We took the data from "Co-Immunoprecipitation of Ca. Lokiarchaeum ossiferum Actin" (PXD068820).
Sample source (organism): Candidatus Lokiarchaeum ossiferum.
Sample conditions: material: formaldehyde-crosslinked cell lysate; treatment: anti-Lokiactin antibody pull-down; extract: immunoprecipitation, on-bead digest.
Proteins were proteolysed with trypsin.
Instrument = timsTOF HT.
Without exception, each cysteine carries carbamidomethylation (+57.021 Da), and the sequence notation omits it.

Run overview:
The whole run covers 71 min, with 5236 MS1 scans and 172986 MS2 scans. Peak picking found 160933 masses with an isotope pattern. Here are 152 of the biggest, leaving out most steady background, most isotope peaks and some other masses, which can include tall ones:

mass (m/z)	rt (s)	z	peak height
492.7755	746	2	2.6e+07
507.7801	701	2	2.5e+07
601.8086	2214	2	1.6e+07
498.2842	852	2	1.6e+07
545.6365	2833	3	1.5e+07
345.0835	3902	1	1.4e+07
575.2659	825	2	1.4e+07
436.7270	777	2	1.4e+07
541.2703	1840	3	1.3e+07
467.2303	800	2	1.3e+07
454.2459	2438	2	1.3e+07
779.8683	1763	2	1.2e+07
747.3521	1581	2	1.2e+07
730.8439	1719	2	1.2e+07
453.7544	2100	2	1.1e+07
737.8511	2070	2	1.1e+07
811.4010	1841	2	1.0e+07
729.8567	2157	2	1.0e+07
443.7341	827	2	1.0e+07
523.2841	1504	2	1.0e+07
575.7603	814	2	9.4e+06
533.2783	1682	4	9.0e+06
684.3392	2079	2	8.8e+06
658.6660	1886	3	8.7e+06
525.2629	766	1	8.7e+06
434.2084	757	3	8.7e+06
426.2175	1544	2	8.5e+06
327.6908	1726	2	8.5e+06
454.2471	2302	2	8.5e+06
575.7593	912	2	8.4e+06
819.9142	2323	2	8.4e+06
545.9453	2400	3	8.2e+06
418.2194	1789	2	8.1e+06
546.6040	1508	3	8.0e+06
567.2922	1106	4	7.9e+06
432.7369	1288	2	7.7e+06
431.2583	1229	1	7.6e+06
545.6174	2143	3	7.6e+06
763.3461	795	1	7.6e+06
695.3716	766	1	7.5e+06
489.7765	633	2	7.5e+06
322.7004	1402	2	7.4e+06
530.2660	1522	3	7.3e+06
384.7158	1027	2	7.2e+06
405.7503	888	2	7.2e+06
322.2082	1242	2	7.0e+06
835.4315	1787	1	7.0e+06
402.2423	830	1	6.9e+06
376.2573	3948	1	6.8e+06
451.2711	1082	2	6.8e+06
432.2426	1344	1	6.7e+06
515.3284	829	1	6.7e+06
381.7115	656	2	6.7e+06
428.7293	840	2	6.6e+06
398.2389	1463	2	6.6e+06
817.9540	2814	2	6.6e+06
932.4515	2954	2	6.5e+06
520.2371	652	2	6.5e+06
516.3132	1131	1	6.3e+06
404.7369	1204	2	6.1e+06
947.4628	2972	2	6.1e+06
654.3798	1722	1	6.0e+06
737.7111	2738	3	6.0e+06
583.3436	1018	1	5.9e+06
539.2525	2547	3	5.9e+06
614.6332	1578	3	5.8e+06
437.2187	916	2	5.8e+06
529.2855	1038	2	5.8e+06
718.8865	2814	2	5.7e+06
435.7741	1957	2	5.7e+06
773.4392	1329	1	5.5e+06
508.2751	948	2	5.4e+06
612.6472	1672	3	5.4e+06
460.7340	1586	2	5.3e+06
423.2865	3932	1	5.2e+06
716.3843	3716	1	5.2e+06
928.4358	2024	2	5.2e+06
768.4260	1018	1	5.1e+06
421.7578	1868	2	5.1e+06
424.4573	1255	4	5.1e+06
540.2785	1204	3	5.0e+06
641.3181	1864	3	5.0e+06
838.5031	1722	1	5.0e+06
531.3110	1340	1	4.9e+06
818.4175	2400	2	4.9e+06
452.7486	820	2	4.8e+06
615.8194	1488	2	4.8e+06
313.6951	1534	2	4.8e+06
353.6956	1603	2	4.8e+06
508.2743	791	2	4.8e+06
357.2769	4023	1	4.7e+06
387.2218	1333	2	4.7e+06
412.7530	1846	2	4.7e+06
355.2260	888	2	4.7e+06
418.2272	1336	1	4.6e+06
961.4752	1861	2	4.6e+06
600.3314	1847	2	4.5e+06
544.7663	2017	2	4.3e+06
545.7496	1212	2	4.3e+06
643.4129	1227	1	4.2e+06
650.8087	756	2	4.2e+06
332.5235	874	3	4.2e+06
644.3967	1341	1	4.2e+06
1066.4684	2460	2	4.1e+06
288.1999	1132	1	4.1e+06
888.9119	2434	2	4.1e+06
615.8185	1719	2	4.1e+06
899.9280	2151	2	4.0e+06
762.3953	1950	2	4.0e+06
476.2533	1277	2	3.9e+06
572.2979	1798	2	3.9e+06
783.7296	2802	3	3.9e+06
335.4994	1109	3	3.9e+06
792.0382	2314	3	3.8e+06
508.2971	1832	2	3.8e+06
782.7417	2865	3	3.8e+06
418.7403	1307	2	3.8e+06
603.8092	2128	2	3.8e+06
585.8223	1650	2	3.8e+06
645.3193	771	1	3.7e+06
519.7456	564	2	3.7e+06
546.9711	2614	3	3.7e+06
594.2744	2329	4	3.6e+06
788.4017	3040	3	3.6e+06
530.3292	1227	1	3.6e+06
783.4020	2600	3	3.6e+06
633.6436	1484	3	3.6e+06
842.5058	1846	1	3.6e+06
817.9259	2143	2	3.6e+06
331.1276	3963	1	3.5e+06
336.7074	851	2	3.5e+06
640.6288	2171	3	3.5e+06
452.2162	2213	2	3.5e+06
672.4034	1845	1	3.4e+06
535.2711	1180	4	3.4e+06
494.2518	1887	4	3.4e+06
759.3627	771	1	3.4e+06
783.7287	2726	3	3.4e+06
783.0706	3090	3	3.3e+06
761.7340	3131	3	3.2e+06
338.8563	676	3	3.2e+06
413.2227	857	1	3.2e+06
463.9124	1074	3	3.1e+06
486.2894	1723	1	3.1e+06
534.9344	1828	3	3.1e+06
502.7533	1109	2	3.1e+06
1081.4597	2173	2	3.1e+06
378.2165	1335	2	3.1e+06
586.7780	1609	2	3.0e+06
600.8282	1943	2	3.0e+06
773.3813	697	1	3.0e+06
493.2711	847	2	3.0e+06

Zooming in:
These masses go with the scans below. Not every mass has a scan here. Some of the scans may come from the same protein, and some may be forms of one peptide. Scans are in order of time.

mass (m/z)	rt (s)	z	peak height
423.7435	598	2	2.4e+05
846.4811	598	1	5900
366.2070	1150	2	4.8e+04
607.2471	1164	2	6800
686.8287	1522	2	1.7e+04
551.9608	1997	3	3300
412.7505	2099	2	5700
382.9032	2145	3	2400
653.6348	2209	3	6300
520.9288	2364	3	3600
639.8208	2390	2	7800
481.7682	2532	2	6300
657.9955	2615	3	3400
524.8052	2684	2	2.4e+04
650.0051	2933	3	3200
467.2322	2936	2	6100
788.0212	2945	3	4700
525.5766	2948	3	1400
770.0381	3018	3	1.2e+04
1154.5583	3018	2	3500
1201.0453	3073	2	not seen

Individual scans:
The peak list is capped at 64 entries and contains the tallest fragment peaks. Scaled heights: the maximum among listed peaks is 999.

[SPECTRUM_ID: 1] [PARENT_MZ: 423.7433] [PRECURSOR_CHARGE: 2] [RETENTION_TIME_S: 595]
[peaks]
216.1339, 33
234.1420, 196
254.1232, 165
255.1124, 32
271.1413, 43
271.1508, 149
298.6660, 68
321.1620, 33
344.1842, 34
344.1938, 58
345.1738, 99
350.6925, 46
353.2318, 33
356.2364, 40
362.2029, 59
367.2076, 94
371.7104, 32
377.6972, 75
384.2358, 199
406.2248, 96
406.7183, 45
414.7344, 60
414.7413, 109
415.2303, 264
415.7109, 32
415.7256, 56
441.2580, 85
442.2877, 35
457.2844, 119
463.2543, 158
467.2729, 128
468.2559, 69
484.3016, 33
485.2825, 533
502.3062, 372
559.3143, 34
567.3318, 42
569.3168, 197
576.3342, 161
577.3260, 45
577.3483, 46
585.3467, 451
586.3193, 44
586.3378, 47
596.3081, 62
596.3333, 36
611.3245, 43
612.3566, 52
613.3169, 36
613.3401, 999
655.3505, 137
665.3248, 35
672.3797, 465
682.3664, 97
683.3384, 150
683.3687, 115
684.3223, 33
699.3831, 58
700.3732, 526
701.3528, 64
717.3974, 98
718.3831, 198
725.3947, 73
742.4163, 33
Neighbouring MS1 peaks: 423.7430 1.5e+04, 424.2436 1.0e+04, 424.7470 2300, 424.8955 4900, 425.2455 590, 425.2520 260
Peak assignments:
m/z 362.20: y3
m/z 463.25: y4
m/z 576.33: y5
m/z 271.15: b2
m/z 384.24: b3
m/z 485.28: b4
m/z 700.37: b6
m/z 350.69: b6 2+
m/z 344.19: y3-H2O
m/z 345.17: y3-NH3
m/z 254.12: b2-NH3
m/z 367.21: b3-NH3
m/z 467.27: b4-H2O
m/z 468.26: b4-NH3
m/z 234.14: b4-H2O 2+
m/z 682.37: b6-H2O
m/z 356.24: a3
m/z 457.28: a4
m/z 672.38: a6
m/z 414.74: parent-H2O 2+
m/z 415.23: parent-NH3 2+
Call: RNLTTNK - 95%
From: Serine/threonine-protein kinase PknD (NEF87_001219, A0ABY6HN43)

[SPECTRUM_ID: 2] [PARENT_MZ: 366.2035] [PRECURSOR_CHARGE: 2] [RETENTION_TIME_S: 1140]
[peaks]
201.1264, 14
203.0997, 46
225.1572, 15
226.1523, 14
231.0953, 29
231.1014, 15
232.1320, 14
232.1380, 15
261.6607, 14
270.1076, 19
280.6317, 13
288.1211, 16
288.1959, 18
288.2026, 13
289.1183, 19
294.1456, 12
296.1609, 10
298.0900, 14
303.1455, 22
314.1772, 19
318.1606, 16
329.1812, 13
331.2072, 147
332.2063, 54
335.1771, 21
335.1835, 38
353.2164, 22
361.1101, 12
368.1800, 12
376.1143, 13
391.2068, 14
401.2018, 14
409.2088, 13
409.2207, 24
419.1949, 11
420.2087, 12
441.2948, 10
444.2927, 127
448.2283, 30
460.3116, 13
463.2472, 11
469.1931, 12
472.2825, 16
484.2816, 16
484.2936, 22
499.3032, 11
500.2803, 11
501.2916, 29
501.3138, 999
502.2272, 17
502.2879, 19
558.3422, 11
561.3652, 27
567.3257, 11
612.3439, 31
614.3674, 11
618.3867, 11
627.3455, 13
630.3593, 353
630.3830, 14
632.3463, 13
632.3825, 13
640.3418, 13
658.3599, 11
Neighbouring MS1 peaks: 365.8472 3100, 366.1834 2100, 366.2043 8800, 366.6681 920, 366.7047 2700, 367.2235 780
Peak assignments:
m/z 232.14: y2
m/z 331.21: y3
m/z 444.29: y4
m/z 501.31: y5
m/z 630.36: y6
m/z 231.10: b2
m/z 288.12: b3
m/z 401.20: b4
m/z 500.28: b5
m/z 314.18: y3-NH3
m/z 484.29: y5-NH3
m/z 612.34: y6-H2O
m/z 270.11: b3-H2O
m/z 203.10: a2
Call: TEGLVGR - 99%
From: Adenylate kinase (adk, A0ABY6HNS1)

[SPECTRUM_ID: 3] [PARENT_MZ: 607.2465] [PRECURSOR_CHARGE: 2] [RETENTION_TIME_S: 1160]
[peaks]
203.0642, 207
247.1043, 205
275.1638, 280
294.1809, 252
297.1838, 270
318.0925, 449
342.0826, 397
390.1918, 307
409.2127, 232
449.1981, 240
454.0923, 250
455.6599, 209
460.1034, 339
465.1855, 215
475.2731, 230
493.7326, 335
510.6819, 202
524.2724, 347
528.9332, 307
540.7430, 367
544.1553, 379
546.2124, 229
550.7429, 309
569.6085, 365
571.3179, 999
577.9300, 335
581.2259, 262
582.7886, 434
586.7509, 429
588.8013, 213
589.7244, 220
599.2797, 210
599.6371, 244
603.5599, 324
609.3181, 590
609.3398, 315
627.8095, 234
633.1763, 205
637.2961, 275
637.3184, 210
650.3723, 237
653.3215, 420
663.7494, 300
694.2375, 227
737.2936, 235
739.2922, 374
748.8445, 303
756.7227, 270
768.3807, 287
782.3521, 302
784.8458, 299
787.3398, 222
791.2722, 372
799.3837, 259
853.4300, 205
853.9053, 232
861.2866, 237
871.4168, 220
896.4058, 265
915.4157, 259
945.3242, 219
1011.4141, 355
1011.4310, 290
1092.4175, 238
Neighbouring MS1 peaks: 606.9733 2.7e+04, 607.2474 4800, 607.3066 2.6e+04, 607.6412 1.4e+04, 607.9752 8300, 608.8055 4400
Peak assignments:
m/z 524.27: y4
m/z 653.32: y5
m/z 782.35: y6
m/z 896.41: y7
m/z 1011.43: y8
m/z 203.06: b2
m/z 318.09: b3
m/z 791.27: b7
m/z 544.16: b5-NH3
Call: SDDNEETFEK - 99%
From: Adenylate kinase (adk, A0ABY6HNS1)

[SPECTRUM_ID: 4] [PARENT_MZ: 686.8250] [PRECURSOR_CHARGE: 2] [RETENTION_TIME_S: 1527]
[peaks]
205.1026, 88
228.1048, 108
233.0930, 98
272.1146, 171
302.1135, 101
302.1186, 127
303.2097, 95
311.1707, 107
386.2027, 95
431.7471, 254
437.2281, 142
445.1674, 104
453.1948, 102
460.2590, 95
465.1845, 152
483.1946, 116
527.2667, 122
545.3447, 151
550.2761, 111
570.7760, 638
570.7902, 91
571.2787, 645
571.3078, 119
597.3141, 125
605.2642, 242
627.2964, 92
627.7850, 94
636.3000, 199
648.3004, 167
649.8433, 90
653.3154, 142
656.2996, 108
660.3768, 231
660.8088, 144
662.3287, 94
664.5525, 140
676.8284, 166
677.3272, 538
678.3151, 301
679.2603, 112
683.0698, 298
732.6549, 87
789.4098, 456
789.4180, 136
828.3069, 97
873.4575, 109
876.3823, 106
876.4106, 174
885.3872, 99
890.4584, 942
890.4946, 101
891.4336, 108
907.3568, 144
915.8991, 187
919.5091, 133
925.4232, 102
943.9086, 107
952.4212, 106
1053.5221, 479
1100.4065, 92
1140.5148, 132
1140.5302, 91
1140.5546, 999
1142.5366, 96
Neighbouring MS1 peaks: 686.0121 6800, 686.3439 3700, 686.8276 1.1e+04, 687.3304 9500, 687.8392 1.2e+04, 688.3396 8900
Peak assignments:
m/z 303.21: y2
m/z 545.34: y4
m/z 660.38: y5
m/z 789.41: y6
m/z 890.46: y7
m/z 1053.52: y8
m/z 527.27: y8 2+
m/z 1140.55: y9
m/z 570.78: y9 2+
m/z 636.30: y10 2+
m/z 233.09: b2
m/z 483.19: b4
m/z 828.31: b7
m/z 386.20: y6-H2O 2+
m/z 627.30: y10-H2O 2+
m/z 627.79: y10-NH3 2+
m/z 302.12: b3-H2O
m/z 465.18: b4-H2O
m/z 605.26: b10-NH3 2+
m/z 205.10: a2
m/z 678.32: parent-NH3 2+
m/z 571.28: y9 2+ isotope
Call: TMSYTEDELRK - 99%
From: Adenylate kinase (adk, A0ABY6HNS1)

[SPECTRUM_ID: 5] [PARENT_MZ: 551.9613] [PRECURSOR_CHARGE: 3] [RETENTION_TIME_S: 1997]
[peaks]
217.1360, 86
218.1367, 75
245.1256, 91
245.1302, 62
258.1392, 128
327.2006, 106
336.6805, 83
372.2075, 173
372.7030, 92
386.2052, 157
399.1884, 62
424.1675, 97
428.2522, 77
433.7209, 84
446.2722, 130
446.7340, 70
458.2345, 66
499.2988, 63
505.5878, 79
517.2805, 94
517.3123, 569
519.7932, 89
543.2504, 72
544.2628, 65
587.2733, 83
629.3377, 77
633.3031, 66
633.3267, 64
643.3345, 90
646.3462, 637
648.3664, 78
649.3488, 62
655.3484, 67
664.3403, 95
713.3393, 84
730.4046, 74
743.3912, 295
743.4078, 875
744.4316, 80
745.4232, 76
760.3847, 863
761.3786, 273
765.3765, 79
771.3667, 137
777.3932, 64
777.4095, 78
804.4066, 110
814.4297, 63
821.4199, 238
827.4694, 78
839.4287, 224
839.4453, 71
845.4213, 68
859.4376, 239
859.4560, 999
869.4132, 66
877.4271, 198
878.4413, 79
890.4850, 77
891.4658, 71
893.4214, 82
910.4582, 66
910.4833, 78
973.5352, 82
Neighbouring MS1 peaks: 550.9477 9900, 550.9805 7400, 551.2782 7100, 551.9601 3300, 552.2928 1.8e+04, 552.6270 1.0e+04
Peak assignments:
m/z 446.27: y4
m/z 517.31: y5
m/z 646.35: y6
m/z 743.41: y7
m/z 372.21: y7 2+
m/z 814.43: y8
m/z 839.43: b7
m/z 910.46: b8
m/z 499.30: y5-H2O
m/z 629.34: y6-NH3
m/z 821.42: b7-H2O
m/z 446.73: b8-H2O 2+
m/z 399.19: int(PEAT)
Call: KPYYISSAPEATGIR picked at isotope +1 - 90%
From: Serine/threonine-protein kinase PknD (NEF87_001219, A0ABY6HN43)

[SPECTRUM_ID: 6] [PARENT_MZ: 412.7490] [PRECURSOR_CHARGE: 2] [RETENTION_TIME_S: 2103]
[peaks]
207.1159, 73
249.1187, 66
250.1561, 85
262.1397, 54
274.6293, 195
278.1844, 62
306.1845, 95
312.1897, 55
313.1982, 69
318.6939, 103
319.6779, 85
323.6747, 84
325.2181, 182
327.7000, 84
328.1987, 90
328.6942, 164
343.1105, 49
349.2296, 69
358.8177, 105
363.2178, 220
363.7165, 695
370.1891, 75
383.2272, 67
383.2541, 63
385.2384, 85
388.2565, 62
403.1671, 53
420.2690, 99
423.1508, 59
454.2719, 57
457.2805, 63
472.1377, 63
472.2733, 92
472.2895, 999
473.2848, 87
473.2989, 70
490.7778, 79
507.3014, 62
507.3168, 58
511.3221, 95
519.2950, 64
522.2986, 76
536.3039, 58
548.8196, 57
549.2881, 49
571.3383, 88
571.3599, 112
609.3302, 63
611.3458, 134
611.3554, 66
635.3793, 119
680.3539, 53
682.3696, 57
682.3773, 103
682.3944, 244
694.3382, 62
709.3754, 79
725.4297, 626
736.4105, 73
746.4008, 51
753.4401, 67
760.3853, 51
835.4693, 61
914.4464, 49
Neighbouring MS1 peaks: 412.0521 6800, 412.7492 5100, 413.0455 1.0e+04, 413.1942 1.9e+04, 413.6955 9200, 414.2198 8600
Peak assignments: nothing assigned
Call: unknown

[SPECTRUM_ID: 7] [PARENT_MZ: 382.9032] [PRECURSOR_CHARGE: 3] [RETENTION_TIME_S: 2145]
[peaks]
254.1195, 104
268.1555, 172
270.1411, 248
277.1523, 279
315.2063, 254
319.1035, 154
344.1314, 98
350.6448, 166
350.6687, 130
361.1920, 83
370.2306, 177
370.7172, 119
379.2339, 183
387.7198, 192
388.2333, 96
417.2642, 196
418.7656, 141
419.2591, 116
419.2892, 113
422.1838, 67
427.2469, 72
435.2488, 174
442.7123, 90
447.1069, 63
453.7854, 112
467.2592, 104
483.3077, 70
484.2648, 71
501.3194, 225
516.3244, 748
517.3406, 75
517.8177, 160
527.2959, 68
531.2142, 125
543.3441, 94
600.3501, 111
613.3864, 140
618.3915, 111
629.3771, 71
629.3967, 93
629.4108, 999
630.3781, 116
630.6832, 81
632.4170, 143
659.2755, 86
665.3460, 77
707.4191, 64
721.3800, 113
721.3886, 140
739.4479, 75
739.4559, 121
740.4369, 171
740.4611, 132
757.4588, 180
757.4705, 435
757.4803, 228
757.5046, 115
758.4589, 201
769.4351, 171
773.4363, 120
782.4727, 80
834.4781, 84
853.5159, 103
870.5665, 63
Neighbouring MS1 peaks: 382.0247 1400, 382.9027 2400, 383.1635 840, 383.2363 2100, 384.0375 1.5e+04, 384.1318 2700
Peak assignments:
m/z 417.26: y3
m/z 516.32: y4
m/z 629.41: y5
m/z 315.21: y5 2+
m/z 757.47: y6
m/z 379.23: y6 2+
m/z 870.57: y7
m/z 277.15: b2
m/z 740.44: y6-NH3
m/z 370.72: y6-NH3 2+
m/z 853.52: y7-NH3
m/z 483.31: int(LVNR)
Call: LYIQLVNRK - 99%
From: Uncharacterized protein (NEF87_002918, A0ABY6HSZ6)

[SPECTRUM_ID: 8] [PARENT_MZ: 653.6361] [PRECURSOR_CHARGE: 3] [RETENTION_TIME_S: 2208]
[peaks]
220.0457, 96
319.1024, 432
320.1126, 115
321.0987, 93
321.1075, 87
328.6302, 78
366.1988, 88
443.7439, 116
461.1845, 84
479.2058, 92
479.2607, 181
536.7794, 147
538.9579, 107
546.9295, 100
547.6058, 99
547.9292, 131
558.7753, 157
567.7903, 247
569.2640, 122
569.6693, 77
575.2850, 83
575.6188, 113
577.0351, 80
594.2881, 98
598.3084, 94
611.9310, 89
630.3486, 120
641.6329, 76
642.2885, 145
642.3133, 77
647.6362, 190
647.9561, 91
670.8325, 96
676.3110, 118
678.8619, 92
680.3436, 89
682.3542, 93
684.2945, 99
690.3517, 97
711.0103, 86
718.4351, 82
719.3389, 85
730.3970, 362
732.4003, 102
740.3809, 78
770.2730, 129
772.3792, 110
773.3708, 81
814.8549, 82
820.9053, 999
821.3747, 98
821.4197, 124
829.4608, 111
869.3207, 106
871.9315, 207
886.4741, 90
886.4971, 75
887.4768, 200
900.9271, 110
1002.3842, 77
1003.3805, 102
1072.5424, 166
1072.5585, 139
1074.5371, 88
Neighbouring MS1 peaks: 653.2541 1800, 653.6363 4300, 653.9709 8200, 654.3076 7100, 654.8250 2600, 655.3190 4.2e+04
Peak assignments:
m/z 730.40: y6
m/z 829.46: y7
m/z 886.47: y8
m/z 443.74: y8 2+
m/z 479.26: y9 2+
m/z 1072.54: y10
m/z 536.78: y10 2+
m/z 772.38: y15 2+
m/z 820.91: y16 2+
m/z 547.61: y16 3+
m/z 319.10: b3
m/z 1002.38: b10
m/z 670.83: y13-NH3 2+
m/z 770.27: b8-H2O
m/z 647.64: parent-H2O 3+
m/z 647.96: parent-NH3 3+
Call: CGTPADEGVDAGVTHLTMK - 90%
From: Small ribosomal subunit protein uS3 (rps3, A0ABY6HWR7)

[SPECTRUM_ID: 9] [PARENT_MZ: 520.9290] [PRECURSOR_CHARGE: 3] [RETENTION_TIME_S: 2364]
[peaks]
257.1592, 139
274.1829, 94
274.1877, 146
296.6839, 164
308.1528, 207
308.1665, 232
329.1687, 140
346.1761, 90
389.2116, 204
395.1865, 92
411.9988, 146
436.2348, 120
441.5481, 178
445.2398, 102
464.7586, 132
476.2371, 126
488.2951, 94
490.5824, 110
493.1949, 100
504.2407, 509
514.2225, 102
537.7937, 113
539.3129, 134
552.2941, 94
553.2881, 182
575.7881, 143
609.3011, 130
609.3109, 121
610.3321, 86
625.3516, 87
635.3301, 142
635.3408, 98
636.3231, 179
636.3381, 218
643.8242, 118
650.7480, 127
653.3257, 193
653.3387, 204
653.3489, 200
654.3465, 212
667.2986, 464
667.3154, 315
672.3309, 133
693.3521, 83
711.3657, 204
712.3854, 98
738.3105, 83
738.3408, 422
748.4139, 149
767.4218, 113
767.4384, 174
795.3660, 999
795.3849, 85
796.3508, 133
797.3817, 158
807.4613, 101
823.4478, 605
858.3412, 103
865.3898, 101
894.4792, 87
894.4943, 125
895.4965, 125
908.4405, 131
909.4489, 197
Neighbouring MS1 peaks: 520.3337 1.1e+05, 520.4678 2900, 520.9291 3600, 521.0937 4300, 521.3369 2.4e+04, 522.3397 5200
Peak assignments:
m/z 274.19: y2
m/z 389.21: y3
m/z 504.24: y4
m/z 667.30: y5
m/z 738.34: y6
m/z 795.37: y7
m/z 908.44: y8
m/z 308.17: b3
m/z 552.29: b5
m/z 653.34: b6
m/z 823.45: b8
m/z 894.48: b9
m/z 257.16: y2-NH3
m/z 635.33: b6-H2O
m/z 748.41: b7-H2O
m/z 346.18: int(PFT)
m/z 493.19: int(YDDV)
Call: VAHPFTIGAYDDVR - 99%
From: Metal-dependent carboxypeptidase (NEF87_003064, A0ABY6HTE0)

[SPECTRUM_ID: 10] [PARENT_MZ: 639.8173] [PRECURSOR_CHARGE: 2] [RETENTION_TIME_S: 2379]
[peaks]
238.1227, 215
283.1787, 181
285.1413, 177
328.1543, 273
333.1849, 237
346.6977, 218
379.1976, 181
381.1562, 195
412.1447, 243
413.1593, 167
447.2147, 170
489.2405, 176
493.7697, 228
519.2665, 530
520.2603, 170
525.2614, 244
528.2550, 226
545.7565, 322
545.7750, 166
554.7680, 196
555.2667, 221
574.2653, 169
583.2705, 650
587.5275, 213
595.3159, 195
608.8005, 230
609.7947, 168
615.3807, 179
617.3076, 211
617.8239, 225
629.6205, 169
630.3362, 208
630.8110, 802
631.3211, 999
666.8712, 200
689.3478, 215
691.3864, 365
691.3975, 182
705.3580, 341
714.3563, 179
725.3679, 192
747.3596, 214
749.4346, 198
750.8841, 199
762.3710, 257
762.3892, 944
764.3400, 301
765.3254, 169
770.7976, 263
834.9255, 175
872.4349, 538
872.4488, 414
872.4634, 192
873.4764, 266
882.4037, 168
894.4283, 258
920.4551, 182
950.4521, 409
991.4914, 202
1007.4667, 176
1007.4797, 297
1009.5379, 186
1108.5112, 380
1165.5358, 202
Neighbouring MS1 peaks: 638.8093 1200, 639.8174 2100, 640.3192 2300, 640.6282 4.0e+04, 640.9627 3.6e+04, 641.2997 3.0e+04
Peak assignments:
m/z 333.18: y3
m/z 519.27: y4
m/z 705.36: y6
m/z 762.39: y7
m/z 447.21: y8 2+
m/z 950.45: y9
m/z 1007.47: y10
m/z 1108.51: y11
m/z 554.77: y11 2+
m/z 1165.54: y12
m/z 583.27: y12 2+
m/z 574.27: b7
m/z 545.76: y11-H2O 2+
m/z 630.81: parent-H2O 2+
m/z 555.27: y11 2+ isotope
Call: LGTGGMGSVWSAR - 99%
From: Serine/threonine-protein kinase PknD (NEF87_001219, A0ABY6HN43)

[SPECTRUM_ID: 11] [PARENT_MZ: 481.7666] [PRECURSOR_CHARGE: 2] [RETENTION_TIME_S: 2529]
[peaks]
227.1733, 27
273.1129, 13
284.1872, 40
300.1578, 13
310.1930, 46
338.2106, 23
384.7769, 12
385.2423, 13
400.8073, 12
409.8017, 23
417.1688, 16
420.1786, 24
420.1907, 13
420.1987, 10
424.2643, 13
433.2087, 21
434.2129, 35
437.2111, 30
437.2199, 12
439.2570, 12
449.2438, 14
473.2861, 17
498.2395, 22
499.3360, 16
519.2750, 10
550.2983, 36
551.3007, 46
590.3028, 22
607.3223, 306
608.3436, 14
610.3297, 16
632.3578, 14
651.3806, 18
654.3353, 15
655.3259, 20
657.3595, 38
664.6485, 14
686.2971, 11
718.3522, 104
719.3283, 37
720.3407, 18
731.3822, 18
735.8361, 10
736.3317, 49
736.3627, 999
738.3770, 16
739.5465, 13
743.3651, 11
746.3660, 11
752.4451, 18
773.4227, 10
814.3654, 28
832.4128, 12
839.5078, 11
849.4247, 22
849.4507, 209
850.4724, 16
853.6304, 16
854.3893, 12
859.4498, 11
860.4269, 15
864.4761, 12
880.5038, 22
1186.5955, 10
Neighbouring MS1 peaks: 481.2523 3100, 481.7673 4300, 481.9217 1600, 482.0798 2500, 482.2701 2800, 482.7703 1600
Peak assignments:
m/z 437.21: y3
m/z 550.30: y4
m/z 607.32: y5
m/z 736.36: y6
m/z 849.45: y7
m/z 227.17: b2
m/z 420.19: y3-NH3
m/z 590.30: y5-NH3
m/z 718.35: y6-H2O
m/z 719.33: y6-NH3
m/z 832.41: y7-NH3
m/z 338.21: b3-H2O
m/z 300.16: int(IEG)
m/z 433.21: int(GIFD)
Call: IIEGIFDR - 99%
From: Small ribosomal subunit protein uS3 (rps3, A0ABY6HWR7)

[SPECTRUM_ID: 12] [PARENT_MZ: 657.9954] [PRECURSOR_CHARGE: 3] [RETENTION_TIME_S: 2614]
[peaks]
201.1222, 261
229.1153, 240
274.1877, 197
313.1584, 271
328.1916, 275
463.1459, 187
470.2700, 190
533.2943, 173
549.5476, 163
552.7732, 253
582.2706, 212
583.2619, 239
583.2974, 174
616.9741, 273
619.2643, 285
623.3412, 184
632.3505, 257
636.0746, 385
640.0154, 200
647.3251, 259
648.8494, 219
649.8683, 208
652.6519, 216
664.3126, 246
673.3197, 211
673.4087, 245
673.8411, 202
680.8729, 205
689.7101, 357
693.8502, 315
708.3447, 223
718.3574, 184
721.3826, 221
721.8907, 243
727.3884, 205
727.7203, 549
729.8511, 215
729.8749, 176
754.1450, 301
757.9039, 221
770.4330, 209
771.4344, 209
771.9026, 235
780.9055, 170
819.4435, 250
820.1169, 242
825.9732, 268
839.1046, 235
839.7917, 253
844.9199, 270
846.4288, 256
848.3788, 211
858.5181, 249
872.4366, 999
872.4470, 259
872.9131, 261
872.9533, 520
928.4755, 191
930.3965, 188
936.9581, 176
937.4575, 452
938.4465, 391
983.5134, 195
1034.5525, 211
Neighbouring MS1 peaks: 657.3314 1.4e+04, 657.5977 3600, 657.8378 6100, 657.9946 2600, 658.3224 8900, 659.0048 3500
Peak assignments:
m/z 274.19: y2
m/z 718.36: y6
m/z 846.43: y7
m/z 673.32: y11 2+
m/z 729.87: y12 2+
m/z 872.44: y15 2+
m/z 936.96: y16 2+
m/z 229.12: b2
m/z 664.31: y11-H2O 2+
m/z 201.12: a2
Call: VEGDIIFTHNQWGNSVR - 90%
From: Uncharacterized protein (NEF87_004521, A0ABY6HXI1)

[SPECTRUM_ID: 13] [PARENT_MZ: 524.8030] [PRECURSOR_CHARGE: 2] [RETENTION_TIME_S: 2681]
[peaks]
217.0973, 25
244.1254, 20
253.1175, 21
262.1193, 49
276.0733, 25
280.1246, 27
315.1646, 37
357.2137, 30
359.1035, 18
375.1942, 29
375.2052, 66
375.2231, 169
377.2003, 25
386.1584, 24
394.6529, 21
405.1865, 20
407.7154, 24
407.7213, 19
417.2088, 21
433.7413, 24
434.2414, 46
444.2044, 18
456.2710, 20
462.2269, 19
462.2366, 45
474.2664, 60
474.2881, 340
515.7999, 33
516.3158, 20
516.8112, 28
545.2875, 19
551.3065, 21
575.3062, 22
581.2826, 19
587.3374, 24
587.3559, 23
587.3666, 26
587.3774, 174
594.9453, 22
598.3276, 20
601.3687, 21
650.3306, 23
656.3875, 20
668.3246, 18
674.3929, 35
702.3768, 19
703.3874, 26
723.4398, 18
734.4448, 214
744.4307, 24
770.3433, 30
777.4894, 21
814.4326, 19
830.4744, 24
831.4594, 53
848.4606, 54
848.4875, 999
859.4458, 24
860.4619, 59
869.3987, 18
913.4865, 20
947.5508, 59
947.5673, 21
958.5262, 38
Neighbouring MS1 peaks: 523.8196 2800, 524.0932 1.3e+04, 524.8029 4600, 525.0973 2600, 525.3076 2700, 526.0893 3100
Peak assignments:
m/z 375.22: y3
m/z 474.29: y4
m/z 587.38: y5
m/z 734.44: y6
m/z 848.49: y7
m/z 947.55: y8
m/z 315.16: b3
m/z 462.24: b4
m/z 674.39: b6
m/z 244.13: y2-H2O
m/z 357.21: y3-H2O
m/z 830.47: y7-H2O
m/z 831.46: y7-NH3
m/z 656.39: b6-H2O
m/z 434.24: a4
m/z 515.80: parent-H2O 2+
m/z 262.12: int(NF)
m/z 375.21: int(NFI)
Call: TVNFIVIDK - 99%
From: Small ribosomal subunit protein uS17 (rps17, A0ABY6HUU1)

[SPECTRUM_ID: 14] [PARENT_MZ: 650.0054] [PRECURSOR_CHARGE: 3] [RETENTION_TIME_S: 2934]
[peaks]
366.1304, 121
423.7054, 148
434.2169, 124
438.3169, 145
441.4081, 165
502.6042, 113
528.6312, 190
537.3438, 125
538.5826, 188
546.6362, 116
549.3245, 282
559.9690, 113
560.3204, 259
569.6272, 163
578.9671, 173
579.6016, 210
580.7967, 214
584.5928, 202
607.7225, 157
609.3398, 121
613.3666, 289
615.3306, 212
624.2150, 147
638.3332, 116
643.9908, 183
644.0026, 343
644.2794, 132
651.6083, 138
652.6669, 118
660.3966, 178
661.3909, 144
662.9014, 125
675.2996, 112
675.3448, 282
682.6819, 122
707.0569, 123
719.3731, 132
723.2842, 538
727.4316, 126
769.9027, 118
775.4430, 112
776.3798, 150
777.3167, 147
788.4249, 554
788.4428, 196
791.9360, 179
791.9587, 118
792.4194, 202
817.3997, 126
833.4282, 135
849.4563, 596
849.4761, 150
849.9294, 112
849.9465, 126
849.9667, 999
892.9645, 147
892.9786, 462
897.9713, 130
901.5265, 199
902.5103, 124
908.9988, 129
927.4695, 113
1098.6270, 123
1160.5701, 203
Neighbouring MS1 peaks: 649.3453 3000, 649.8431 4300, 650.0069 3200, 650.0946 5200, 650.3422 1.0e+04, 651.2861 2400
Peak assignments:
m/z 560.32: y5
m/z 675.34: y6
m/z 788.42: y7
m/z 901.53: y8
m/z 549.32: y10 2+
m/z 613.37: y11 2+
m/z 662.90: y12 2+
m/z 727.43: y13 2+
m/z 791.94: y14 2+
m/z 849.46: y15 2+
m/z 892.98: y16 2+
m/z 366.13: b3
m/z 624.22: b5
m/z 723.28: b6
m/z 1160.57: b10
m/z 580.80: b10 2+
m/z 644.00: parent-H2O 3+
Call: YSDEEVKPVIIDWGVAK - 99%
From: Serine/threonine-protein kinase PknD (NEF87_001219, A0ABY6HN43)

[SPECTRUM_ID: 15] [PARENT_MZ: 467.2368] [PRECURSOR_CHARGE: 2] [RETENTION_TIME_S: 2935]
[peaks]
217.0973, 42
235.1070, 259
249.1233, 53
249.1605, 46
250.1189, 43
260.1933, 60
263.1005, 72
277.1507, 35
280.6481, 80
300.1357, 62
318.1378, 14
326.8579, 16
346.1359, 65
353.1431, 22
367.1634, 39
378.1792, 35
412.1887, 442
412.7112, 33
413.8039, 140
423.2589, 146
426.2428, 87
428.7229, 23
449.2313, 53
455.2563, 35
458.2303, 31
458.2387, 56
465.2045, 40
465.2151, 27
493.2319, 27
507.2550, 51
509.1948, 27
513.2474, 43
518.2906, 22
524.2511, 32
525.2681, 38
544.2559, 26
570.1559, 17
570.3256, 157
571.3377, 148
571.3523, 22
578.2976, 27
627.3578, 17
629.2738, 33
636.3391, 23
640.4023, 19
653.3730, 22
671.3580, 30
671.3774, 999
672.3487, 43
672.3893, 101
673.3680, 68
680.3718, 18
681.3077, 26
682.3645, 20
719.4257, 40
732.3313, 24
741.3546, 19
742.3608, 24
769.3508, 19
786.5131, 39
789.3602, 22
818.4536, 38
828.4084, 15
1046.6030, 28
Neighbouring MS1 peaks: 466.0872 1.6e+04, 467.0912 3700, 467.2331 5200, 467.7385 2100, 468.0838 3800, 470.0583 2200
Peak assignments:
m/z 260.19: y2
m/z 423.26: y3
m/z 570.33: y4
m/z 671.38: y5
m/z 818.45: y6
m/z 263.10: b2
m/z 277.15: y4-NH3 2+
m/z 653.37: y5-H2O
m/z 346.14: b3-H2O
m/z 769.35: b6-H2O
m/z 235.11: a2
m/z 458.23: parent-H2O 2+
m/z 249.12: int(FT)
m/z 525.27: int(TFYI)
Call: DFTFYIK - 99%
From: Small ribosomal subunit protein uS17 (rps17, A0ABY6HUU1)

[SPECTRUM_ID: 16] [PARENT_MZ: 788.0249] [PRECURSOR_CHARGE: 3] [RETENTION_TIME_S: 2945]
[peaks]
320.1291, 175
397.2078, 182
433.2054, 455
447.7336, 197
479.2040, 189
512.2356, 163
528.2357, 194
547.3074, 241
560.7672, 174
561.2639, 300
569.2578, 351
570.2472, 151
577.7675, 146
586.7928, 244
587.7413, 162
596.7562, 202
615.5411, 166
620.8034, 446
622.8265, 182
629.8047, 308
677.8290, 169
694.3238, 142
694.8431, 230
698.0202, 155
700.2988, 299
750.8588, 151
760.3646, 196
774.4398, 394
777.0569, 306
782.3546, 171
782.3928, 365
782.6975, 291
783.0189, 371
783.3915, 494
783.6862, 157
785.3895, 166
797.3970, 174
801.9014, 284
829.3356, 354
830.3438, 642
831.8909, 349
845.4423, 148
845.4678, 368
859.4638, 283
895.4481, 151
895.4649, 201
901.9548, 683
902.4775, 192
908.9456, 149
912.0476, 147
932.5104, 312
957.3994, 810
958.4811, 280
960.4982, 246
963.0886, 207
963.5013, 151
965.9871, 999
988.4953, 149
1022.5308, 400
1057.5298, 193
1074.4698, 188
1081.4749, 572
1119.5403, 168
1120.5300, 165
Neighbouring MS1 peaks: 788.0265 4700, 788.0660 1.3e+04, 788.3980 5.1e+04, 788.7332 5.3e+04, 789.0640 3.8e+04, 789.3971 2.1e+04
Peak assignments:
m/z 397.21: y3
m/z 512.24: y4
m/z 569.26: y5
m/z 700.30: y6
m/z 829.34: y7
m/z 957.40: y8
m/z 479.20: y8 2+
m/z 1081.47: y18 2+
m/z 447.73: b8 2+
m/z 1057.53: b9
m/z 629.80: b11 2+
m/z 831.89: b14 2+
m/z 587.74: y10-NH3 2+
m/z 577.77: b10-NH3 2+
m/z 620.80: b11-H2O 2+
m/z 694.32: b12-H2O 2+
m/z 782.35: parent-NH3 3+
Call: TVSVQHEIYNSFQEMGDSYK - 99%
From: Uncharacterized protein (NEF87_002918, A0ABY6HSZ6)

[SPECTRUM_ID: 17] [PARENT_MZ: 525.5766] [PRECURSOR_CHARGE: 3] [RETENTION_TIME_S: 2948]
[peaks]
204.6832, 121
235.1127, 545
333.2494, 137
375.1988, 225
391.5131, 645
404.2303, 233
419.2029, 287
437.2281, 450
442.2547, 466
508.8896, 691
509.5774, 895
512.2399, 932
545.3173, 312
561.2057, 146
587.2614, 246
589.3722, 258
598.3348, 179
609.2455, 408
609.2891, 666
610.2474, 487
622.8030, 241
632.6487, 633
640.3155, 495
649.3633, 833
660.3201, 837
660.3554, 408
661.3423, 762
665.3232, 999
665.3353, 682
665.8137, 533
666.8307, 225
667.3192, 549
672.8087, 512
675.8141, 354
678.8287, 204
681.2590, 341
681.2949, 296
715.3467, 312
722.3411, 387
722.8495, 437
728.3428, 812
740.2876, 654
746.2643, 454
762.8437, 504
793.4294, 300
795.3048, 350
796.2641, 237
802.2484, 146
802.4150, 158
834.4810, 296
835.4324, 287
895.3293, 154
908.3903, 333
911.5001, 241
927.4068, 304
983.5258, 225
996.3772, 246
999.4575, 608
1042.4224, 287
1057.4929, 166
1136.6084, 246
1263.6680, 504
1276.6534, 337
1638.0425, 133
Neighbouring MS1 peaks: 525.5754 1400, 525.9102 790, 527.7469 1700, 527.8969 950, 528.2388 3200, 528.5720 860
Peak assignments:
m/z 649.36: y5
m/z 835.43: y6
m/z 665.32: y10 2+
m/z 722.34: y11 2+
m/z 609.25: b5
m/z 740.29: b6
m/z 404.23: y3-H2O
m/z 722.85: y11 2+ isotope
Call: MNPHEMWNIFQK - 90%
From: sulfopyruvate decarboxylase (NEF87_004218, A0ABY6HWM9)

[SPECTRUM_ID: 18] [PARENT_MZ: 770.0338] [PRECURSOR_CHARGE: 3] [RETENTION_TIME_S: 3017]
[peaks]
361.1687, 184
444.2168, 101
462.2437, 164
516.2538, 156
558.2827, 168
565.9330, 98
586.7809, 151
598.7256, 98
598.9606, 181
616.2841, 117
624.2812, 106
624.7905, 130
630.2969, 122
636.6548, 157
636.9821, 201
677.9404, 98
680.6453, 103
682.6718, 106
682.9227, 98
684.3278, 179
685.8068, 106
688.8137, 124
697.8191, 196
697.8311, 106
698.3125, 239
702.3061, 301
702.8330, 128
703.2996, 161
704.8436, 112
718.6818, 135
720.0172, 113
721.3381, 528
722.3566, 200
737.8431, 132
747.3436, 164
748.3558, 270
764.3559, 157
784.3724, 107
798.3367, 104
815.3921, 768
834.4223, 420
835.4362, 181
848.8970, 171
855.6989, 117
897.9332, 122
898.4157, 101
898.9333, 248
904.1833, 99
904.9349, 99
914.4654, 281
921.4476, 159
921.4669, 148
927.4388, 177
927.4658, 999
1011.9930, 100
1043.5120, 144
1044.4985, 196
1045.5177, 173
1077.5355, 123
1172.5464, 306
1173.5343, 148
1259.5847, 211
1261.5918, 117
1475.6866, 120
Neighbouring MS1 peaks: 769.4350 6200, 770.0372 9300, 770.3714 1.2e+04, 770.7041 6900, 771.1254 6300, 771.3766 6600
Peak assignments:
m/z 702.31: y5
m/z 815.39: y6
m/z 914.47: y7
m/z 1043.51: y8
m/z 1172.55: y9
m/z 586.78: y9 2+
m/z 1259.58: y10
m/z 630.30: y10 2+
m/z 737.84: y12 2+
m/z 558.28: b4
m/z 721.34: b5
m/z 361.17: b5 2+
m/z 834.42: b6
m/z 921.47: b7
m/z 697.82: b11 2+
m/z 747.34: b12 2+
m/z 685.81: y11-NH3 2+
m/z 516.25: b8-H2O 2+
m/z 624.79: b10-NH3 2+
m/z 688.81: b11-H2O 2+
m/z 1475.69: b12-H2O
m/z 764.36: parent-NH3 3+
Call: RWNTYLSQSEEVINYYDK - 99%
From: Adenylate kinase (adk, A0ABY6HNS1)

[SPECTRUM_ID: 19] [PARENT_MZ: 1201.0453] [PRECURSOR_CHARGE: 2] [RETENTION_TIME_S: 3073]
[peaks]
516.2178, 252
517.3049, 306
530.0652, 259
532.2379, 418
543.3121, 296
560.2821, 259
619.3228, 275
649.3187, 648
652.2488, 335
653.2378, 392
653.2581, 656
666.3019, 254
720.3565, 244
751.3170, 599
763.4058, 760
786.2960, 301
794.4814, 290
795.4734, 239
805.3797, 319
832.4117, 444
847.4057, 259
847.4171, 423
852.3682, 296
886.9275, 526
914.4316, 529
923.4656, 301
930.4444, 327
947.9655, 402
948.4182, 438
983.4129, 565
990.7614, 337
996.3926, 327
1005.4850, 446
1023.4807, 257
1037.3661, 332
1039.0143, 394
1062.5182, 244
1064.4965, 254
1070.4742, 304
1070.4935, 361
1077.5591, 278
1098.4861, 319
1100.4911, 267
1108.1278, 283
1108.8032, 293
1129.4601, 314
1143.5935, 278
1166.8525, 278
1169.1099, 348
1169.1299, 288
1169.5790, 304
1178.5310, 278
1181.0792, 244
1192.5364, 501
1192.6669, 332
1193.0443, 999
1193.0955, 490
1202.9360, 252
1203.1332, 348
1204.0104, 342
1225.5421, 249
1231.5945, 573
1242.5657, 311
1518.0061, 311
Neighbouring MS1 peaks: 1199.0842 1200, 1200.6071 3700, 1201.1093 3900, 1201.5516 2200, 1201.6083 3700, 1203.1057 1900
Peak assignments:
m/z 652.25: y5
m/z 751.32: y6
m/z 852.37: y7
m/z 983.41: y8
m/z 1225.54: y10
m/z 649.32: b6
m/z 1005.49: b9
m/z 560.28: b5-H2O
m/z 1192.54: parent-NH3 2+
m/z 1193.04: parent-NH3 2+ isotope
Call: YVSDLALENNGEIMTVGCEMR - 90%
From: MaoC-like domain-containing protein (NEF87_004363, A0ABY6HXH3)

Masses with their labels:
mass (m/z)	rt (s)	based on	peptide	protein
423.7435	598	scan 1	RNLTTNK	Serine/threonine-protein kinase PknD (A0ABY6HN43)
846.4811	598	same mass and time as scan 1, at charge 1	RNLTTNK	Serine/threonine-protein kinase PknD (A0ABY6HN43)
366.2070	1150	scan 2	TEGLVGR	adk
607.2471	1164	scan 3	SDDNEETFEK	adk
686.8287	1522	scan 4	TMSYTEDELRK	adk
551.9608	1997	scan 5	KPYYISSAPEATGIR picked at isotope +1	Serine/threonine-protein kinase PknD (A0ABY6HN43)
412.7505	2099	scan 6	unassigned	-
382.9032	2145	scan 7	LYIQLVNRK	Uncharacterized protein (A0ABY6HSZ6)
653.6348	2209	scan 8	CGTPADEGVDAGVTHLTMK	rps3
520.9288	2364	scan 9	VAHPFTIGAYDDVR	Metal-dependent carboxypeptidase (A0ABY6HTE0)
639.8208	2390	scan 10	LGTGGMGSVWSAR	Serine/threonine-protein kinase PknD (A0ABY6HN43)
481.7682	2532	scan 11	IIEGIFDR	rps3
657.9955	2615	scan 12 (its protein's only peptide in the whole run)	VEGDIIFTHNQWGNSVR	Uncharacterized protein (A0ABY6HXI1) (rests on one peptide)
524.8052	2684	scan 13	TVNFIVIDK	rps17
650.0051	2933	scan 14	YSDEEVKPVIIDWGVAK	Serine/threonine-protein kinase PknD (A0ABY6HN43)
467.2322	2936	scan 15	DFTFYIK	rps17
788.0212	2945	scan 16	TVSVQHEIYNSFQEMGDSYK	Uncharacterized protein (A0ABY6HSZ6)
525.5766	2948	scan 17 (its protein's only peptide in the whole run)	MNPHEMWNIFQK	sulfopyruvate decarboxylase (A0ABY6HWM9) (rests on one peptide)
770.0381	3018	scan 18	RWNTYLSQSEEVINYYDK	adk
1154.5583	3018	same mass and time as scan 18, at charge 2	RWNTYLSQSEEVINYYDK	adk
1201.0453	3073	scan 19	YVSDLALENNGEIMTVGCEMR	MaoC-like domain-containing protein (A0ABY6HXH3)

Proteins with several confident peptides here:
- Scans 1, 5, 10 and 14: 4 peptides of Serine/threonine-protein kinase PknD (NEF87_001219, A0ABY6HN43). These scans cover residues 202-220, 352-368 and 380-394 of its 640 residues.
- Scans 2, 3, 4 and 18: 4 peptides of Adenylate kinase (adk, A0ABY6HNS1). These scans cover residues 161-195 and 201-211 of its 215 residues.
- Scans 7 and 16: 2 peptides of Uncharacterized protein (NEF87_002918, A0ABY6HSZ6). These scans cover residues 67-75 and 97-116 of its 211 residues.
- Scans 8 and 11: 2 peptides of Small ribosomal subunit protein uS3 (rps3, A0ABY6HWR7). These scans cover residues 154-172 and 195-202 of its 264 residues.
- Scans 13 and 15: 2 peptides of Small ribosomal subunit protein uS17 (rps17, A0ABY6HUU1). These scans cover residues 56-62 and 101-109 of its 114 residues.